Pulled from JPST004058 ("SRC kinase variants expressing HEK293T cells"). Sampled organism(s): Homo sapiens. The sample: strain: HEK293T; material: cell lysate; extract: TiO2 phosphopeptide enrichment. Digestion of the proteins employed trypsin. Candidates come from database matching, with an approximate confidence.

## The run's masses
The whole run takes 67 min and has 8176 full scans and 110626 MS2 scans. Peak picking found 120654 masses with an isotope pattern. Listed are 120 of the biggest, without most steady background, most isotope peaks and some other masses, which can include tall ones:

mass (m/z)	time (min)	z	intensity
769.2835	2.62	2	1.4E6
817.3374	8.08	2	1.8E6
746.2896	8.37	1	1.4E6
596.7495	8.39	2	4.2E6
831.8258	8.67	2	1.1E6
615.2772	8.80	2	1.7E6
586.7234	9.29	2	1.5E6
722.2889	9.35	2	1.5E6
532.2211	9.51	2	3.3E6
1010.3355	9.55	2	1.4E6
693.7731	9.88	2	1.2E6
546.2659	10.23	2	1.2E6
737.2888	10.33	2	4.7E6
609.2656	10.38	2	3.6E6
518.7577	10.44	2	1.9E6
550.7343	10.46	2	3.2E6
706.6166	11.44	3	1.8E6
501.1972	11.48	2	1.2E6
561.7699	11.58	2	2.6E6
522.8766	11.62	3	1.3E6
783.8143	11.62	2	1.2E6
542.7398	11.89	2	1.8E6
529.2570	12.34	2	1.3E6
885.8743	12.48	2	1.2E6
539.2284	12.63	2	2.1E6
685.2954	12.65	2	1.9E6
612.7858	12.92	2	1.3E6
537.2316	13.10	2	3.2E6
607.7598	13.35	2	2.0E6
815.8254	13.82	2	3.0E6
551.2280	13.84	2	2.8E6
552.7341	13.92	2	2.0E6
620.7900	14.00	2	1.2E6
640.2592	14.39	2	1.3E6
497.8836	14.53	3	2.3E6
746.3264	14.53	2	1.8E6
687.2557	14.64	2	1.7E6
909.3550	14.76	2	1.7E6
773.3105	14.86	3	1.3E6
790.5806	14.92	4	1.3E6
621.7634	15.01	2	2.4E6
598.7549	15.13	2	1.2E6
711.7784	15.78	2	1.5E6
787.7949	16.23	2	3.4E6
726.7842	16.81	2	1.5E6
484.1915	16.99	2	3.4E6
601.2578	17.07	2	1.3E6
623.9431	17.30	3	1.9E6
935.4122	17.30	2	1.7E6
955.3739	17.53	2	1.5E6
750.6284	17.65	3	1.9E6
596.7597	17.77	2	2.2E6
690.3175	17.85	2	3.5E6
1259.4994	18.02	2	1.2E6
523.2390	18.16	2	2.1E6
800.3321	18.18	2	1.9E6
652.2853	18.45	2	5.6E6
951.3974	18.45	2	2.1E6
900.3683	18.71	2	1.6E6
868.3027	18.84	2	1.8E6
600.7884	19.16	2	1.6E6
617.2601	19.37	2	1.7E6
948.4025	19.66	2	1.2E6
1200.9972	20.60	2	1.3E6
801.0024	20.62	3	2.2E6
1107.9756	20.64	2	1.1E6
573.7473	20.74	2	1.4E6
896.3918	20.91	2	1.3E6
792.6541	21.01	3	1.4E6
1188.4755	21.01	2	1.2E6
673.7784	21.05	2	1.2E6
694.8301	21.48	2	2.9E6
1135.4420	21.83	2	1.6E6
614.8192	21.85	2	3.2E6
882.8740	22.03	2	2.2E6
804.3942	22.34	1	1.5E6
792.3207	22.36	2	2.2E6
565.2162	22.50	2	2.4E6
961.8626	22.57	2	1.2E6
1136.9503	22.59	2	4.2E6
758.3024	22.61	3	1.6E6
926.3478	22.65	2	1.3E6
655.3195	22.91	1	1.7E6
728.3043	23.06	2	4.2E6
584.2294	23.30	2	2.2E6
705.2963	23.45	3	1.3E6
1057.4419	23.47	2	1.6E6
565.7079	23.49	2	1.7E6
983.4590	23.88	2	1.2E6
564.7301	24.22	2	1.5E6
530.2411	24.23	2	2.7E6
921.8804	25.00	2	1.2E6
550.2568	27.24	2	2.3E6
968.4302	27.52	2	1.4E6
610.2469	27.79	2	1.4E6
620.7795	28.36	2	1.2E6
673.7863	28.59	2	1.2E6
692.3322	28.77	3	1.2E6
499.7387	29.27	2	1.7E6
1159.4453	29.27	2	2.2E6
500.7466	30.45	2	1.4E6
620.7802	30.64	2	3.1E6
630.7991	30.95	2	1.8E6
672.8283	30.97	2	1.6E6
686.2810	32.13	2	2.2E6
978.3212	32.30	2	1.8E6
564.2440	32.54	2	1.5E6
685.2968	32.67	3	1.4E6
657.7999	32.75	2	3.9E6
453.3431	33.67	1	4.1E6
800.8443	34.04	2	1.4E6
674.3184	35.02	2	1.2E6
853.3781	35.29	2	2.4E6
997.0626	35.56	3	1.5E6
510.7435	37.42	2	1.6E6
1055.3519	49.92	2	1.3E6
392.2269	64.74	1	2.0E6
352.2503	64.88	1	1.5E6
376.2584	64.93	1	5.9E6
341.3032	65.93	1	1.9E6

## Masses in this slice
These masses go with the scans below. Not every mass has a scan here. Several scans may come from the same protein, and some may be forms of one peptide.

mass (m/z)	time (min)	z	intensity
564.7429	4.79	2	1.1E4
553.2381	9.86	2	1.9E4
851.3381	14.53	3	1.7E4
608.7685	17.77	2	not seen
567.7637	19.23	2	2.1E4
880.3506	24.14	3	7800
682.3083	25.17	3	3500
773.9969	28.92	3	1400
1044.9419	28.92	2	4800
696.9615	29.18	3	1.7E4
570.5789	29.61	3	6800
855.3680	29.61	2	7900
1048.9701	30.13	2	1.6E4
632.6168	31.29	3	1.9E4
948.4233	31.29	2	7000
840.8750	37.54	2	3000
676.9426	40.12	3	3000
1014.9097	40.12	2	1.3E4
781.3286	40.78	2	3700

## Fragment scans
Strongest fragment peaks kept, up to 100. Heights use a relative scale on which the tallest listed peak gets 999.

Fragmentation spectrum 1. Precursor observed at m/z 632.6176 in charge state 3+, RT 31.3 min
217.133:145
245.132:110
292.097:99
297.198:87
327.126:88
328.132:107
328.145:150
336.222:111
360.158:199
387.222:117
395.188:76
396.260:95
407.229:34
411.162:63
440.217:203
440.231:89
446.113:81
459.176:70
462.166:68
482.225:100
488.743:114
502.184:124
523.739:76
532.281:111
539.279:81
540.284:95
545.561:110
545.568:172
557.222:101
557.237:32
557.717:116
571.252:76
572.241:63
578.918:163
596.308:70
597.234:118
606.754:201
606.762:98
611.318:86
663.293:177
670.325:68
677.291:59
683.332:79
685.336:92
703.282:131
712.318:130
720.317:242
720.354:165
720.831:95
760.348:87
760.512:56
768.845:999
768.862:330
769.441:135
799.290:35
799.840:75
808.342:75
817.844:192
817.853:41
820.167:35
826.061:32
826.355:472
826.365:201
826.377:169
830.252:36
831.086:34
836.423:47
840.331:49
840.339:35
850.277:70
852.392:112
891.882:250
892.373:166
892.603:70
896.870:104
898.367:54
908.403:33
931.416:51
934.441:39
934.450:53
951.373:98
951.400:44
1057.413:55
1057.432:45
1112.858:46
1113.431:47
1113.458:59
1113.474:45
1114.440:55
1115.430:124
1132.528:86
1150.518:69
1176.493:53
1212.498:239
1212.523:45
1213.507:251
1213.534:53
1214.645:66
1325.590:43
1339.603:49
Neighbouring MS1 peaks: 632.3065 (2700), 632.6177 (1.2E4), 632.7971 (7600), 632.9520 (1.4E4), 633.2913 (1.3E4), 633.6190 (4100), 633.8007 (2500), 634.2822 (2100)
Rank 1: IMDPNIVGSEHY[Phospho]DVAR
How sure: confident
Source protein: ATP synthase F(1) complex subunit beta, mitochondrial (ATP5F1B, P06576)
Marked peaks:
ion	m/z
b2	245.132
b3	360.158
internal GSEH	411.162
y9++	557.222
b5	571.252
y10++	606.754
y11++	663.293
y5	703.282
y12++	720.317
y13++	768.845
y14-NH3++	817.844
y14++	826.355
y6	840.339
y15++	891.882
y7-H2O	951.373
y9	1113.431
y9 isotope	1114.440
y10	1212.498
y10 isotope	1213.507
y11	1325.590

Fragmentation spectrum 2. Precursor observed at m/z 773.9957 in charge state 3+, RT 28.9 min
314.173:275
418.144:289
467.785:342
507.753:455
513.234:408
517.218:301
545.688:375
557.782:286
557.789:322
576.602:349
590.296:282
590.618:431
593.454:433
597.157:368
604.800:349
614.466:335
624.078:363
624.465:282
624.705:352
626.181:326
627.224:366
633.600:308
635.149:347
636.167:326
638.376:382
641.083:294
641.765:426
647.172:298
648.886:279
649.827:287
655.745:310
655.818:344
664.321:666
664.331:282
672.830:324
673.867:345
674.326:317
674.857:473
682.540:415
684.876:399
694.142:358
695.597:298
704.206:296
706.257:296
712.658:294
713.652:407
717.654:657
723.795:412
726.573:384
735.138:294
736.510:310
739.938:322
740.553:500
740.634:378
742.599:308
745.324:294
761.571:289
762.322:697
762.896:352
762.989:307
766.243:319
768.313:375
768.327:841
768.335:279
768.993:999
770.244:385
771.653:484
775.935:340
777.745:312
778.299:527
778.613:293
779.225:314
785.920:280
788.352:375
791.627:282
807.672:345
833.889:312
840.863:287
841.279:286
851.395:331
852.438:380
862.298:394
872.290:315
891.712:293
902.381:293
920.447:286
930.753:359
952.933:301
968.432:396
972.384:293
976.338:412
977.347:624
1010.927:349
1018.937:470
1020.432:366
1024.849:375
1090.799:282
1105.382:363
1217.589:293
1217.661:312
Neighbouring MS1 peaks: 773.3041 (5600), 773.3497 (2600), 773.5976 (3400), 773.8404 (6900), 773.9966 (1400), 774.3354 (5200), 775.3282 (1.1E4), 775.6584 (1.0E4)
Rank 1: GIRPFPSEETTENDDDVY[Phospho]R
How sure: probable
Source protein: Isoform 3 of Guanine nucleotide exchange factor VAV2 (VAV2, P52735-3) (or a close relative)
Marked peaks:
ion	m/z
y2	418.144
y3	517.218
b10++	557.782
b12-NH3++	664.321
b12++	672.830
precursor-NH3+++	768.327
y6	862.298
b16++	902.381
y7	976.338
y8	1105.382

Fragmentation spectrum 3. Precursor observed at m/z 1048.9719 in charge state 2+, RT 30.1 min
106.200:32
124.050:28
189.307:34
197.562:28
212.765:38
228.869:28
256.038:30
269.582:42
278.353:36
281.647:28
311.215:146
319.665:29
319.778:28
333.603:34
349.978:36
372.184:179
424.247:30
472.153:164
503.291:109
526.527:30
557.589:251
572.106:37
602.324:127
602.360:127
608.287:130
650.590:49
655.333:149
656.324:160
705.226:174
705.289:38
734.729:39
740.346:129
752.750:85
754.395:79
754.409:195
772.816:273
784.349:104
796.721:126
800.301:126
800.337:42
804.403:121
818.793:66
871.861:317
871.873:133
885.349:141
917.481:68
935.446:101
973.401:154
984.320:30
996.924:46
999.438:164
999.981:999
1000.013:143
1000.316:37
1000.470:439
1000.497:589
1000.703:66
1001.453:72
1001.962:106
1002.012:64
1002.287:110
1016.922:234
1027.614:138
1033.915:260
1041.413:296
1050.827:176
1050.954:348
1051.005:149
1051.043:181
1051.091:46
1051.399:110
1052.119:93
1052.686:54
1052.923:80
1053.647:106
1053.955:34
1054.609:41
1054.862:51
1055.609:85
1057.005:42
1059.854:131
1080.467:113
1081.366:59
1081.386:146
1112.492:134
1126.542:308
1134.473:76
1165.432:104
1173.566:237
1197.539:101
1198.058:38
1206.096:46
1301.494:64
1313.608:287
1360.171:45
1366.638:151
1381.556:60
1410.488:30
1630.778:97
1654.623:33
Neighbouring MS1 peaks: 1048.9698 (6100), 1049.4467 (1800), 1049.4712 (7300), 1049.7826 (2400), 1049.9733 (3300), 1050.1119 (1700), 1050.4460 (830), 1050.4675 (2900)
Rank 1: VY[Phospho]ELQASRVSS[Phospho]DVIDQK
How sure: possible
Lower-ranked matches: VY[Phospho]ELQASRVS[Phospho]SDVIDQK (unlikely)
Source protein: Eukaryotic translation initiation factor 3 subunit L (EIF3L, Q9Y262), if the peptide is right
Marked peaks (top candidate):
ion	m/z
y3-H2O	372.184
b3	472.153
y4	503.291
y5	602.360
b6	784.349
y14-H2O++	804.403
y16++	999.438
precursor-H3PO4++	999.981
b9	1126.542
y11	1313.608
y12-H2O	1366.638

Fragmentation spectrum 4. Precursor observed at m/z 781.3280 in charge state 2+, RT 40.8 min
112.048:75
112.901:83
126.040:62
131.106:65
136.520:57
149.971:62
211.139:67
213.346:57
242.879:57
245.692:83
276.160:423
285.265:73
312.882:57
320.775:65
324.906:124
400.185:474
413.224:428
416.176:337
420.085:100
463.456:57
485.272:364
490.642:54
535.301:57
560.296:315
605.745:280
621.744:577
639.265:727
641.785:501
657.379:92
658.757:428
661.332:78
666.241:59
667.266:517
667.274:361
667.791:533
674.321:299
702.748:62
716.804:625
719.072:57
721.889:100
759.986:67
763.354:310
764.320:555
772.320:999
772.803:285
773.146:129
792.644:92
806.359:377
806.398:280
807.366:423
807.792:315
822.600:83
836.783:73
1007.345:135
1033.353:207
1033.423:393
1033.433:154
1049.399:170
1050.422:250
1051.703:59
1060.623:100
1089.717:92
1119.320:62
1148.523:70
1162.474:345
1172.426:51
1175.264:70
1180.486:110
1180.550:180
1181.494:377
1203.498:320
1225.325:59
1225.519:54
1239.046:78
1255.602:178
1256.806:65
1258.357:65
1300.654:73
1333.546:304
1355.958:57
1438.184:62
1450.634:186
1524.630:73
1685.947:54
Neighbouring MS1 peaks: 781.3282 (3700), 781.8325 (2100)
Rank 1: EVGNLY[Phospho]DMFHTR
How sure: confident
Source protein: Deoxynucleoside triphosphate triphosphohydrolase SAMHD1 (SAMHD1, Q9Y3Z3)
Marked peaks:
ion	m/z
b4	400.185
y3	413.224
internal MFH	416.176
y4	560.296
y10-NH3++	658.757
y10++	667.274
y5-NH3	674.321
y11++	716.804
precursor-H2O++	772.320
precursor-NH3++	772.803
y6	806.359
y7	1049.399
y8	1162.474
y10	1333.546

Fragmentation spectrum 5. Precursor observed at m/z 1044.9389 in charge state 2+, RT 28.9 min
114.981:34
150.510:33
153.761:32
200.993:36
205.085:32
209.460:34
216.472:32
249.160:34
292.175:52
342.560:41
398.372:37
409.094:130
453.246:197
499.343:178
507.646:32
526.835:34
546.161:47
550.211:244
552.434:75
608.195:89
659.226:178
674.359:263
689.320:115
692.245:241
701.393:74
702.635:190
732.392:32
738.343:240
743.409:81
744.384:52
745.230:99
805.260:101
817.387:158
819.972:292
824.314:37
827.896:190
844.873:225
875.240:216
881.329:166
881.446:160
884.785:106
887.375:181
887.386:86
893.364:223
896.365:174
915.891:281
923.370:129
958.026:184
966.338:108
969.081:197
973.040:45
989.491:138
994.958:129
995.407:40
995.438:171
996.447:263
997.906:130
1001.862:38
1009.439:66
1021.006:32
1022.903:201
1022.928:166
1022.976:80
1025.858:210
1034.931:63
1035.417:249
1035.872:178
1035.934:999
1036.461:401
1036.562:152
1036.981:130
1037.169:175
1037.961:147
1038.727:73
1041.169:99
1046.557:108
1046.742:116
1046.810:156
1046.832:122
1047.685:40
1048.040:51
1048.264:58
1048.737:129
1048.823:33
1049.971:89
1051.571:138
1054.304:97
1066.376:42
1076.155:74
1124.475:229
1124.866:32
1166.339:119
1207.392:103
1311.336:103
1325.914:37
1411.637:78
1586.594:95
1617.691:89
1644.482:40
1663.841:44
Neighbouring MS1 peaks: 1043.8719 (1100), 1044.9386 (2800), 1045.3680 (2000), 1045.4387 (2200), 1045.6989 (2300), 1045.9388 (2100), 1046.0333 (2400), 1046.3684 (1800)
Rank 1: EEYQQTWY[Phospho]HEGPNSLK
How sure: probable
Source protein: U4/U6 small nuclear ribonucleoprotein Prp4 (PRPF4, O43172)
Marked peaks:
ion	m/z
b4	550.211
y7	744.384
y8	881.446
y14++	915.891
precursor-H2O++	1035.934
y9	1124.475

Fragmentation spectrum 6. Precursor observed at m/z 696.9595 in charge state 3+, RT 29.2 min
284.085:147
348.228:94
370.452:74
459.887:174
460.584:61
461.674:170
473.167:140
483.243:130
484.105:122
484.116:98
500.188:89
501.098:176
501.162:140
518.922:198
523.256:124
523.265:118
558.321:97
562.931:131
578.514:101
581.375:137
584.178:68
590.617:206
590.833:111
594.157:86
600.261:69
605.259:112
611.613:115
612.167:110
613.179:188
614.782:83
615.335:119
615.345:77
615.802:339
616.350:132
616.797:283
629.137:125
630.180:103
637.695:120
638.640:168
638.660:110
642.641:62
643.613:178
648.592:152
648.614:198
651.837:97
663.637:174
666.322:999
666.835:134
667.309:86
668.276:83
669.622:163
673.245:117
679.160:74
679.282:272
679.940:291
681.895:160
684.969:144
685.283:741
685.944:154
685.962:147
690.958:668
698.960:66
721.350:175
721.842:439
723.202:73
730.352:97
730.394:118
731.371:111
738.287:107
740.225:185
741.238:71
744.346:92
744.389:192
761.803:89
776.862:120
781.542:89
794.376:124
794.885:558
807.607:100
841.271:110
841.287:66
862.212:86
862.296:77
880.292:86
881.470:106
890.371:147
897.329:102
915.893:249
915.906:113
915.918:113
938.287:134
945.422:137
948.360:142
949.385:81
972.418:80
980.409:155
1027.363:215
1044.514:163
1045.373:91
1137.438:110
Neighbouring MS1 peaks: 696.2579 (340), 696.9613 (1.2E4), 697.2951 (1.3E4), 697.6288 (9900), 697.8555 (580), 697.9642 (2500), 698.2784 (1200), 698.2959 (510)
Rank 1: EEY[Phospho]QQTWYHEGPNSLK
How sure: confident
Source protein: U4/U6 small nuclear ribonucleoprotein Prp4 (PRPF4, O43172)
Marked peaks:
ion	m/z
b3-H2O	484.116
y5	558.321
b4-H2O	612.167
y6	615.345
y10++	615.802
b4	630.180
y11++	666.322
b9++	673.245
precursor-H2O+++	690.958
y12-H2O++	721.350
y12-NH3++	721.842
y12++	730.352
b5-H2O	740.225
y7	744.389
y13++	794.376
b6-H2O	841.271
y14++	915.893
y15++	980.409
b7-H2O	1027.363
y9	1044.514
b7	1045.373

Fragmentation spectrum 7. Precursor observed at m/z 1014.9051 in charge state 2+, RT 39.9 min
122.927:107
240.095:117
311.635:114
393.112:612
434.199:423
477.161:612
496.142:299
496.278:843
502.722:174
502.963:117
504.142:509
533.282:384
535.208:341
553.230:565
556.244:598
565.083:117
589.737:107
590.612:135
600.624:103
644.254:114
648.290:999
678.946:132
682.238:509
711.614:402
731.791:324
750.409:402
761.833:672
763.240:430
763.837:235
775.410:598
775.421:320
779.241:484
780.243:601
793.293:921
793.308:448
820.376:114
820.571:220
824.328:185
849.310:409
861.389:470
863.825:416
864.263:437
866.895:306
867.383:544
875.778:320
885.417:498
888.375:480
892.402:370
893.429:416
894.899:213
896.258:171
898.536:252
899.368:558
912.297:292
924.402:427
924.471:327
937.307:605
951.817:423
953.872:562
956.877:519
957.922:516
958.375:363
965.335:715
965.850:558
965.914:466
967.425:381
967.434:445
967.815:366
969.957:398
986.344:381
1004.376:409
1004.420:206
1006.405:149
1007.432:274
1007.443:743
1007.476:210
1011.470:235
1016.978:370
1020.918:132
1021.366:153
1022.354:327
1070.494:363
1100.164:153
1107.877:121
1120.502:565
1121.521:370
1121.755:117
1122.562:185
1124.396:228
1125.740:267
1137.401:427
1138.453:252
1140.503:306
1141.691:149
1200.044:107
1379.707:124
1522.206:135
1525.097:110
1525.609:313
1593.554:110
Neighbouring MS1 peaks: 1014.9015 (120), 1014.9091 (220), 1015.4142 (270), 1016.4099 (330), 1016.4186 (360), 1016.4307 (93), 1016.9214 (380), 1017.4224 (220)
Rank 1: ES[Phospho]PQEEEIDPFDVDSGR
How sure: probable
Source protein: 18S rRNA aminocarboxypropyltransferase (TSR3, Q9UJK0)
Marked peaks:
ion	m/z
y4	434.199
b4-H2O	504.142
b5-H3PO4	553.230
y6	648.290
b6	780.243
y15++	866.895
y8	892.402
b8-H3PO4	924.402
precursor-H3PO4++	965.914
b8-H2O	1004.376
precursor-NH3++	1006.405
y9	1007.443
b8	1022.354
b9	1137.401

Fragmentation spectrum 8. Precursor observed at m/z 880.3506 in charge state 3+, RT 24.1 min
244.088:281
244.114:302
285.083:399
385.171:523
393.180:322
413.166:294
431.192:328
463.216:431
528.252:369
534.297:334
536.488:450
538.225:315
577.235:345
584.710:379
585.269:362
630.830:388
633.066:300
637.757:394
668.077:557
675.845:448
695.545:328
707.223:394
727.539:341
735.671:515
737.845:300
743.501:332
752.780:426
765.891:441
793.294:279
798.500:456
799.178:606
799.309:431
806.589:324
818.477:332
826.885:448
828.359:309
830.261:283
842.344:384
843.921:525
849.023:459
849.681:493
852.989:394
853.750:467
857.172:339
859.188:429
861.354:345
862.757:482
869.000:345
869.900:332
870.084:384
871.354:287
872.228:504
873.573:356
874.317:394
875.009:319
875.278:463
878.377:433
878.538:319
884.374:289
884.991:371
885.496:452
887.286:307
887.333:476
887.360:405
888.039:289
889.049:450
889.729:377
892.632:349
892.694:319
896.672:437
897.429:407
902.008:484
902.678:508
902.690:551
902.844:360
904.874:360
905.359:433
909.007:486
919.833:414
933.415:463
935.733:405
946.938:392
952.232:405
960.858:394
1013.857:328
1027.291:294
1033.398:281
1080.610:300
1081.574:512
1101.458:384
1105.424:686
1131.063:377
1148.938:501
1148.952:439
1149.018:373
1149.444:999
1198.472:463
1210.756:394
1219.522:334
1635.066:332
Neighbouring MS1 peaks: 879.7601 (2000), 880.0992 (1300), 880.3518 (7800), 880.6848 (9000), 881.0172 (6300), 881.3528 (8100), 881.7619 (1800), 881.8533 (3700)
Rank 1: DQVSGSGANNTEWDTGY[Phospho]DSDERR
How sure: possible
Lower-ranked matches: DQVSGSGANNTEWDTGYDS[Phospho]DERR (unlikely)
Source protein: Fibroblast growth factor receptor substrate 2 (FRS2, Q8WU20), if the peptide is right
Marked peaks (top candidate):
ion	m/z
b2	244.088
b4-NH3	413.166
b9-NH3	799.309
y15-NH3++	960.858
y17++	1033.398
y19++	1105.424
y20++	1148.938
y20++ isotope	1149.444
y21++	1198.472

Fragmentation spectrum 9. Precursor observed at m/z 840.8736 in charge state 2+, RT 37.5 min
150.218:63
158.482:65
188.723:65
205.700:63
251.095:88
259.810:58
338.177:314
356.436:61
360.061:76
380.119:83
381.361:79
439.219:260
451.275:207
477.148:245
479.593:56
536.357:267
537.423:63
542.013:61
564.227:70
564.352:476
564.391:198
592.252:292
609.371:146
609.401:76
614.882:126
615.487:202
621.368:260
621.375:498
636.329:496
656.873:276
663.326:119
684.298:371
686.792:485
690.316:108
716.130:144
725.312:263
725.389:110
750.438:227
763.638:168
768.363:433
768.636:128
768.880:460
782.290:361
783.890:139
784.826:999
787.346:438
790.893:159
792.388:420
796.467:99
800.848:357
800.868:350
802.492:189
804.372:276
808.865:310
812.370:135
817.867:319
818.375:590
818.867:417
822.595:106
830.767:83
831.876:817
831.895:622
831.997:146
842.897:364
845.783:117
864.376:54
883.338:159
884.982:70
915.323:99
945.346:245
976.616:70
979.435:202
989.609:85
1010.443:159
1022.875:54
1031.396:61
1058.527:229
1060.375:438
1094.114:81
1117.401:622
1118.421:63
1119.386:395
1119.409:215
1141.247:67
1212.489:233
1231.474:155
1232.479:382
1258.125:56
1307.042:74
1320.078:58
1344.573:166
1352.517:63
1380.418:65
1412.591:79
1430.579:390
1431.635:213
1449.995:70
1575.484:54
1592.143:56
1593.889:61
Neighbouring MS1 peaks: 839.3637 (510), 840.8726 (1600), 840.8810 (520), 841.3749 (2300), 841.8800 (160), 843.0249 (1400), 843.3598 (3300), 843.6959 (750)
Rank 1: LHSLLGDY[Phospho]Y[Phospho]QAIK
How sure: confident
Source protein: Eukaryotic translation initiation factor 3 subunit L (EIF3L, Q9Y262)
Marked peaks:
ion	m/z
b3	338.177
b4	451.275
a5	536.357
b5	564.352
b6	621.375
precursor-H2O++	831.876
y6	945.346
b8	979.435
y7	1060.375
y8	1117.401
y9-H2O	1212.489
y11-H2O	1412.591
y11	1430.579

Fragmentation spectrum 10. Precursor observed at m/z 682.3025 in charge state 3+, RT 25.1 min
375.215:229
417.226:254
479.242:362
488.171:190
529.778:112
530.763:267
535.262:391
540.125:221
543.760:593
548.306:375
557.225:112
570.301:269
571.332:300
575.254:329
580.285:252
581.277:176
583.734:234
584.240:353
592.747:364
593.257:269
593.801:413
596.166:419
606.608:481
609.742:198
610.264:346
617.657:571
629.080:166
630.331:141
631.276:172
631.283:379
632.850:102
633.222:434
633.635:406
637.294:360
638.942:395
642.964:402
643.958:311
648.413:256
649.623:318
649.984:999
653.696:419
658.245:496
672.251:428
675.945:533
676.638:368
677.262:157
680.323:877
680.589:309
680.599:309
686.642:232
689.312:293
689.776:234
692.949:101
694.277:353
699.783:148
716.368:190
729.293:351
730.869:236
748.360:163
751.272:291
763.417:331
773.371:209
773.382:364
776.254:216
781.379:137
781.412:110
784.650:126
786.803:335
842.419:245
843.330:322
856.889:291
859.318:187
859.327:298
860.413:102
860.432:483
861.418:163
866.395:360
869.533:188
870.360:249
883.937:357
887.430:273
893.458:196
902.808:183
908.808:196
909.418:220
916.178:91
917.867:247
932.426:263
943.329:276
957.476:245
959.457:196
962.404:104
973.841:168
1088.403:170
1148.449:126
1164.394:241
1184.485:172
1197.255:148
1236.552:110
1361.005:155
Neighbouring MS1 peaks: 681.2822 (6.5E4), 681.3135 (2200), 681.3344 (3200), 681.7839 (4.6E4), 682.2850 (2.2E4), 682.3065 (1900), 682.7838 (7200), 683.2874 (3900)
Rank 1: VNPHSLPDPEVNEQS[Phospho]SSK at M+1
How sure: unlikely
Lower-ranked matches: VNPHSLPDPEVNEQSS[Phospho]SK at M+1 (unlikely); VNPHSLPDPEVNEQSSS[Phospho]K at M+1 (unlikely)
Source protein: Ribonucleases P/MRP protein subunit POP1 (POP1, Q99575), if the peptide is right
Marked peaks (top candidate):
ion	m/z
b9++	479.242
y4	488.171
b5	535.262
b10++	543.760
y10-H2O++	583.734
y10-NH3++	584.240
y10++	592.747
b6-H2O	630.331
y12-H2O++	689.776
b8-H2O	842.419
b16-H3PO4++	856.889
y7	859.318
y8-H3PO4	860.413
b8	860.432
y8-H3PO4 isotope	861.418
b9	957.476
y10	1184.485

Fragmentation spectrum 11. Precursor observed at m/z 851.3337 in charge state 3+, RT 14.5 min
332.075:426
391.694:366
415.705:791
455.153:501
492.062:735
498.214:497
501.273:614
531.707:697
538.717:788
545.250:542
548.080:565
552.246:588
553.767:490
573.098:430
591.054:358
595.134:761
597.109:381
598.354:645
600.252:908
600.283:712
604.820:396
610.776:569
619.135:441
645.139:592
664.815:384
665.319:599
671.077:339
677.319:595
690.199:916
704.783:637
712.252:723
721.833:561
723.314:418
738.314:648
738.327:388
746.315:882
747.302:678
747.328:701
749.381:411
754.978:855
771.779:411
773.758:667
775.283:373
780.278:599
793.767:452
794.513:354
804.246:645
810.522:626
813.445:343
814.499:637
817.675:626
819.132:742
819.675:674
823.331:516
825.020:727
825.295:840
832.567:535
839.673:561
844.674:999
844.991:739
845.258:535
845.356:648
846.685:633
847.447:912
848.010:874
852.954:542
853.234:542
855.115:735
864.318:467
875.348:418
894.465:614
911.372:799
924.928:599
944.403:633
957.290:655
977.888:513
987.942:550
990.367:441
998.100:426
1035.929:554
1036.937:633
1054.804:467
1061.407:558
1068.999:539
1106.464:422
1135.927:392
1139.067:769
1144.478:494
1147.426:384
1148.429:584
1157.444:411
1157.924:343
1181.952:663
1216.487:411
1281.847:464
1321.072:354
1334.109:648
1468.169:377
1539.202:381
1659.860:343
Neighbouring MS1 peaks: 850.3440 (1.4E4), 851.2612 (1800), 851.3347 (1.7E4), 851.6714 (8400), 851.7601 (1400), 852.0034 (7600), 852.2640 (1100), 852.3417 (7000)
Rank 1: no confident match

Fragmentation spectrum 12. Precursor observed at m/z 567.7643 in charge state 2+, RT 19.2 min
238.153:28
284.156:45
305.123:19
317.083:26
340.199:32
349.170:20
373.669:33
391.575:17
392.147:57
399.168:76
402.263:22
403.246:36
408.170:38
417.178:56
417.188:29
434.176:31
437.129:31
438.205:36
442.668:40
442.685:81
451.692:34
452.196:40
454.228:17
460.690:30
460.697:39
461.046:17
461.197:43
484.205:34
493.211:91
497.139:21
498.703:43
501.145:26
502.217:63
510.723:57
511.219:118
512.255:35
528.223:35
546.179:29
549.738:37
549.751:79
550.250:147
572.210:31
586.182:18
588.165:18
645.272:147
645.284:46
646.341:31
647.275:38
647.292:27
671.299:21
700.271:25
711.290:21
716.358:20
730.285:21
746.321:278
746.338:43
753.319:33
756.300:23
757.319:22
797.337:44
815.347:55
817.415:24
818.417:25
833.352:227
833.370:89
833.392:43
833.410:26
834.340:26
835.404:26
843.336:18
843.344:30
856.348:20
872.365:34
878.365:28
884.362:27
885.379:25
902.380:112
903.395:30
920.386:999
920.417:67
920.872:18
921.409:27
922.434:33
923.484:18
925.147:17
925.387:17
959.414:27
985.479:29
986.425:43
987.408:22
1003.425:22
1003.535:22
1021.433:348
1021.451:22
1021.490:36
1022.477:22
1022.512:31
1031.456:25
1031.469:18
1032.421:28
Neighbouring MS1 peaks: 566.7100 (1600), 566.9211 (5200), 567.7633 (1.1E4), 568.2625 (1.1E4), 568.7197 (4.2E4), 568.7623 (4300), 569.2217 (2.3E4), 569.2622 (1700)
Rank 1: LTSSTY[Phospho]NLR
How sure: confident
Source protein: Isoform 3 of Ligand-dependent corepressor (LCOR, Q96JN0-3)
Marked peaks:
ion	m/z
b3-H2O	284.156
y5++	373.669
y6-H2O++	408.170
y6++	417.178
y7-H2O++	451.692
y7++	460.697
y7++ isotope	461.197
y8-H2O++	502.217
y8++	511.219
internal TY[Phospho]NL	572.210
y4	645.272
y5	746.321
y6-H2O	815.347
y6	833.352
y7-H2O	902.380
y7	920.386
y8-H2O	1003.425
y8	1021.433

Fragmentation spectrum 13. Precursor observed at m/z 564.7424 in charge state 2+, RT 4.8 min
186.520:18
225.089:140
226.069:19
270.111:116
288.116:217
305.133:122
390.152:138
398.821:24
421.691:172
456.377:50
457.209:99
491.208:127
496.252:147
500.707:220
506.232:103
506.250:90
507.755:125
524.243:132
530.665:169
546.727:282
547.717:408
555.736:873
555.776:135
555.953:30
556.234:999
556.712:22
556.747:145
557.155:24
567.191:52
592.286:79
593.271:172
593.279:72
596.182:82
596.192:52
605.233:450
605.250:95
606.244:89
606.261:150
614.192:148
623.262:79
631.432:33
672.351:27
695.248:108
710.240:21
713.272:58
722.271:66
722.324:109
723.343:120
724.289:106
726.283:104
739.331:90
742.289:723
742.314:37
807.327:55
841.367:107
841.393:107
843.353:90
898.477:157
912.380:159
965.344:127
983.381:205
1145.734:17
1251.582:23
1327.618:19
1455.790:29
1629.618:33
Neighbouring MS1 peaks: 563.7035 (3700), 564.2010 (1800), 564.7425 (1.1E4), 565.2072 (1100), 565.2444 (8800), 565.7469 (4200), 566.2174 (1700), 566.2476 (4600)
Rank 1: ESAVHSQY[Phospho]K
How sure: confident
Source protein: Ribonucleases P/MRP protein subunit POP1 (POP1, Q99575)
Marked peaks:
ion	m/z
b3-H2O	270.111
b3	288.116
y8-H2O++	491.208
a5	496.252
b5-H2O	506.232
b5	524.243
precursor-H2O++	555.736
precursor-NH3++	556.234
b6-H2O	593.271
internal HSQY[Phospho]	596.182
y4	605.233
b7-NH3	722.324
y5-H2O	724.289
b7	739.331
y5	742.289
y6	841.367
y7	912.380
b8-NH3	965.344

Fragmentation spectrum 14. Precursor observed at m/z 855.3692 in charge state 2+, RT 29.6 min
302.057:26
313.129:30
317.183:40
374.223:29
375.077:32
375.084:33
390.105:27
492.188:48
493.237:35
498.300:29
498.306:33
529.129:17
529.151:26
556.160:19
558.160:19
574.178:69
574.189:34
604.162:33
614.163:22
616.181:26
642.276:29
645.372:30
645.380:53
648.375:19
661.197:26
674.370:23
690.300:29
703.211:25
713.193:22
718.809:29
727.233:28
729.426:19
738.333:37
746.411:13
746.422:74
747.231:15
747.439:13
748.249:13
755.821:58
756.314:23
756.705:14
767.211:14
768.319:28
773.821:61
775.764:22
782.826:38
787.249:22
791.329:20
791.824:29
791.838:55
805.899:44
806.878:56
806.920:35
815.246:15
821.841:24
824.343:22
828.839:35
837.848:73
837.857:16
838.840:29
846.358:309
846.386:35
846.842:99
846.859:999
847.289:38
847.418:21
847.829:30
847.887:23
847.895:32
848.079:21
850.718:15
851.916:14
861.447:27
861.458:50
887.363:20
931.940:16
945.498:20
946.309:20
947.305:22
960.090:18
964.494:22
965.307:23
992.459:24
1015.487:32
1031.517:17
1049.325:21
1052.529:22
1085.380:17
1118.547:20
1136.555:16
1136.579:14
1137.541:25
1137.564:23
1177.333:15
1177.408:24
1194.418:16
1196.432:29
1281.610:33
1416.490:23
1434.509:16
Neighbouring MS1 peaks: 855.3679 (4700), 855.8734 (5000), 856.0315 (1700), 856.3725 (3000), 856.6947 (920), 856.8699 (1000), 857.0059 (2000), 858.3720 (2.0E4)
Rank 1: QAMY[Phospho]SSTDTFTHLK
How sure: confident
Source protein: Histone-lysine N-methyltransferase 2C (KMT2C, Q8NEZ4)
Marked peaks:
ion	m/z
b3-H2O	313.129
internal MY[Phospho]	375.077
y4	498.306
b4-H2O	556.160
b4	574.178
y5	645.372
b5	661.197
y11++	690.300
y6	746.422
b6	748.249
y12++	755.821
y13-NH3++	782.826
y13++	791.329
y13++ isotope	791.824
precursor-H2O++	846.358
precursor-NH3++	846.859
y7	861.447
b8-H2O	946.309
b8-H2O isotope	947.305
y9-H2O	1031.517
y10-H2O	1118.547
y10	1136.555
b10-H2O	1194.418

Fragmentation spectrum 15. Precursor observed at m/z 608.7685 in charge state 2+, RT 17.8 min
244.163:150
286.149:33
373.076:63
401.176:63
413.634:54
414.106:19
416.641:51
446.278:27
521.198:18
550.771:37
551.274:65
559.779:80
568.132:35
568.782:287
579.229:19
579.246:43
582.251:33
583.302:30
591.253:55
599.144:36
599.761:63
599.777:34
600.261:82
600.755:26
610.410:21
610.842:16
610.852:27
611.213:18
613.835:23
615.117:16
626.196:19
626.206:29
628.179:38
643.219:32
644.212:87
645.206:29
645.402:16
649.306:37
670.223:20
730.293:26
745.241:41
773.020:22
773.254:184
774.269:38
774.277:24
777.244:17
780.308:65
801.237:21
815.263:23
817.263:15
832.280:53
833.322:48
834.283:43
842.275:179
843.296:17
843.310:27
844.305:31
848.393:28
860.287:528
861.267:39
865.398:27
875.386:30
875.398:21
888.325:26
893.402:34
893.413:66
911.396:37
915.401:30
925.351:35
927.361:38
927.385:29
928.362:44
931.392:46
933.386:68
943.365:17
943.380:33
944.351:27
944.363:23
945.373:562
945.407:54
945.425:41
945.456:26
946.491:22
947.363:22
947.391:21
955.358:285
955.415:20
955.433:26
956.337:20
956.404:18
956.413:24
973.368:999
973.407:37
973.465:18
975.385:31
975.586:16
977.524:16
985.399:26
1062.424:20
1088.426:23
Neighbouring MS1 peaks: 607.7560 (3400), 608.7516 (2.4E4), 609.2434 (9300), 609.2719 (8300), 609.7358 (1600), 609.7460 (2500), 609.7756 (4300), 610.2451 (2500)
Rank 1: REDY[Phospho]ESLPK
How sure: confident
Source protein: Deoxynucleoside triphosphate triphosphohydrolase SAMHD1 (SAMHD1, Q9Y3Z3)
Marked peaks:
ion	m/z
y2	244.163
b2	286.149
b3	401.176
precursor-H3PO4++	559.779
precursor-H2O++	599.761
precursor-NH3++	600.261
b4-H2O	626.196
b4	644.212
b5	773.254
b6-H2O	842.275
b6	860.287
y7	931.392
a7	945.373
b7-H2O	955.358
b7-NH3	956.337
b7	973.368

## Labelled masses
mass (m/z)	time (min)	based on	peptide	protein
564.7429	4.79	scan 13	ESAVHSQY[Phospho]K	POP1
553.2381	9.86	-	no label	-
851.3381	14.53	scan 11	no label	-
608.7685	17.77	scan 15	REDY[Phospho]ESLPK	SAMHD1
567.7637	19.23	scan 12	LTSSTY[Phospho]NLR	LCOR
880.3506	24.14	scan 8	DQVSGSGANNTEWDTGY[Phospho]DSDERR (only a guess)	FRS2, if the peptide is right
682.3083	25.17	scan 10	VNPHSLPDPEVNEQS[Phospho]SSK at M+1 (only a guess)	POP1, if the peptide is right
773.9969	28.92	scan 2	GIRPFPSEETTENDDDVY[Phospho]R	VAV2 (or a close relative)
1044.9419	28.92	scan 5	EEYQQTWY[Phospho]HEGPNSLK	PRPF4
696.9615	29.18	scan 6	EEY[Phospho]QQTWYHEGPNSLK	PRPF4
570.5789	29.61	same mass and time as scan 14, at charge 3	QAMY[Phospho]SSTDTFTHLK	KMT2C
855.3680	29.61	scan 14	QAMY[Phospho]SSTDTFTHLK	KMT2C
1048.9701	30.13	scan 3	VY[Phospho]ELQASRVSS[Phospho]DVIDQK (uncertain)	EIF3L, if the peptide is right
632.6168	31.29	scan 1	IMDPNIVGSEHY[Phospho]DVAR	ATP5F1B
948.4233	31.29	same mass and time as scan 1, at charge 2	IMDPNIVGSEHY[Phospho]DVAR	ATP5F1B
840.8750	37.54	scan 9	LHSLLGDY[Phospho]Y[Phospho]QAIK	EIF3L
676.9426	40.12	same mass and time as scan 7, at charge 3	ES[Phospho]PQEEEIDPFDVDSGR	TSR3
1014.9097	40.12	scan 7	ES[Phospho]PQEEEIDPFDVDSGR	TSR3
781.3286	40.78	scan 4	EVGNLY[Phospho]DMFHTR	SAMHD1

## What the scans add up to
- Scans 4 and 15: 2 peptides of Deoxynucleoside triphosphate triphosphohydrolase SAMHD1 (SAMHD1, Q9Y3Z3). These scans cover residues 355-366 and 470-478 of its 626 residues.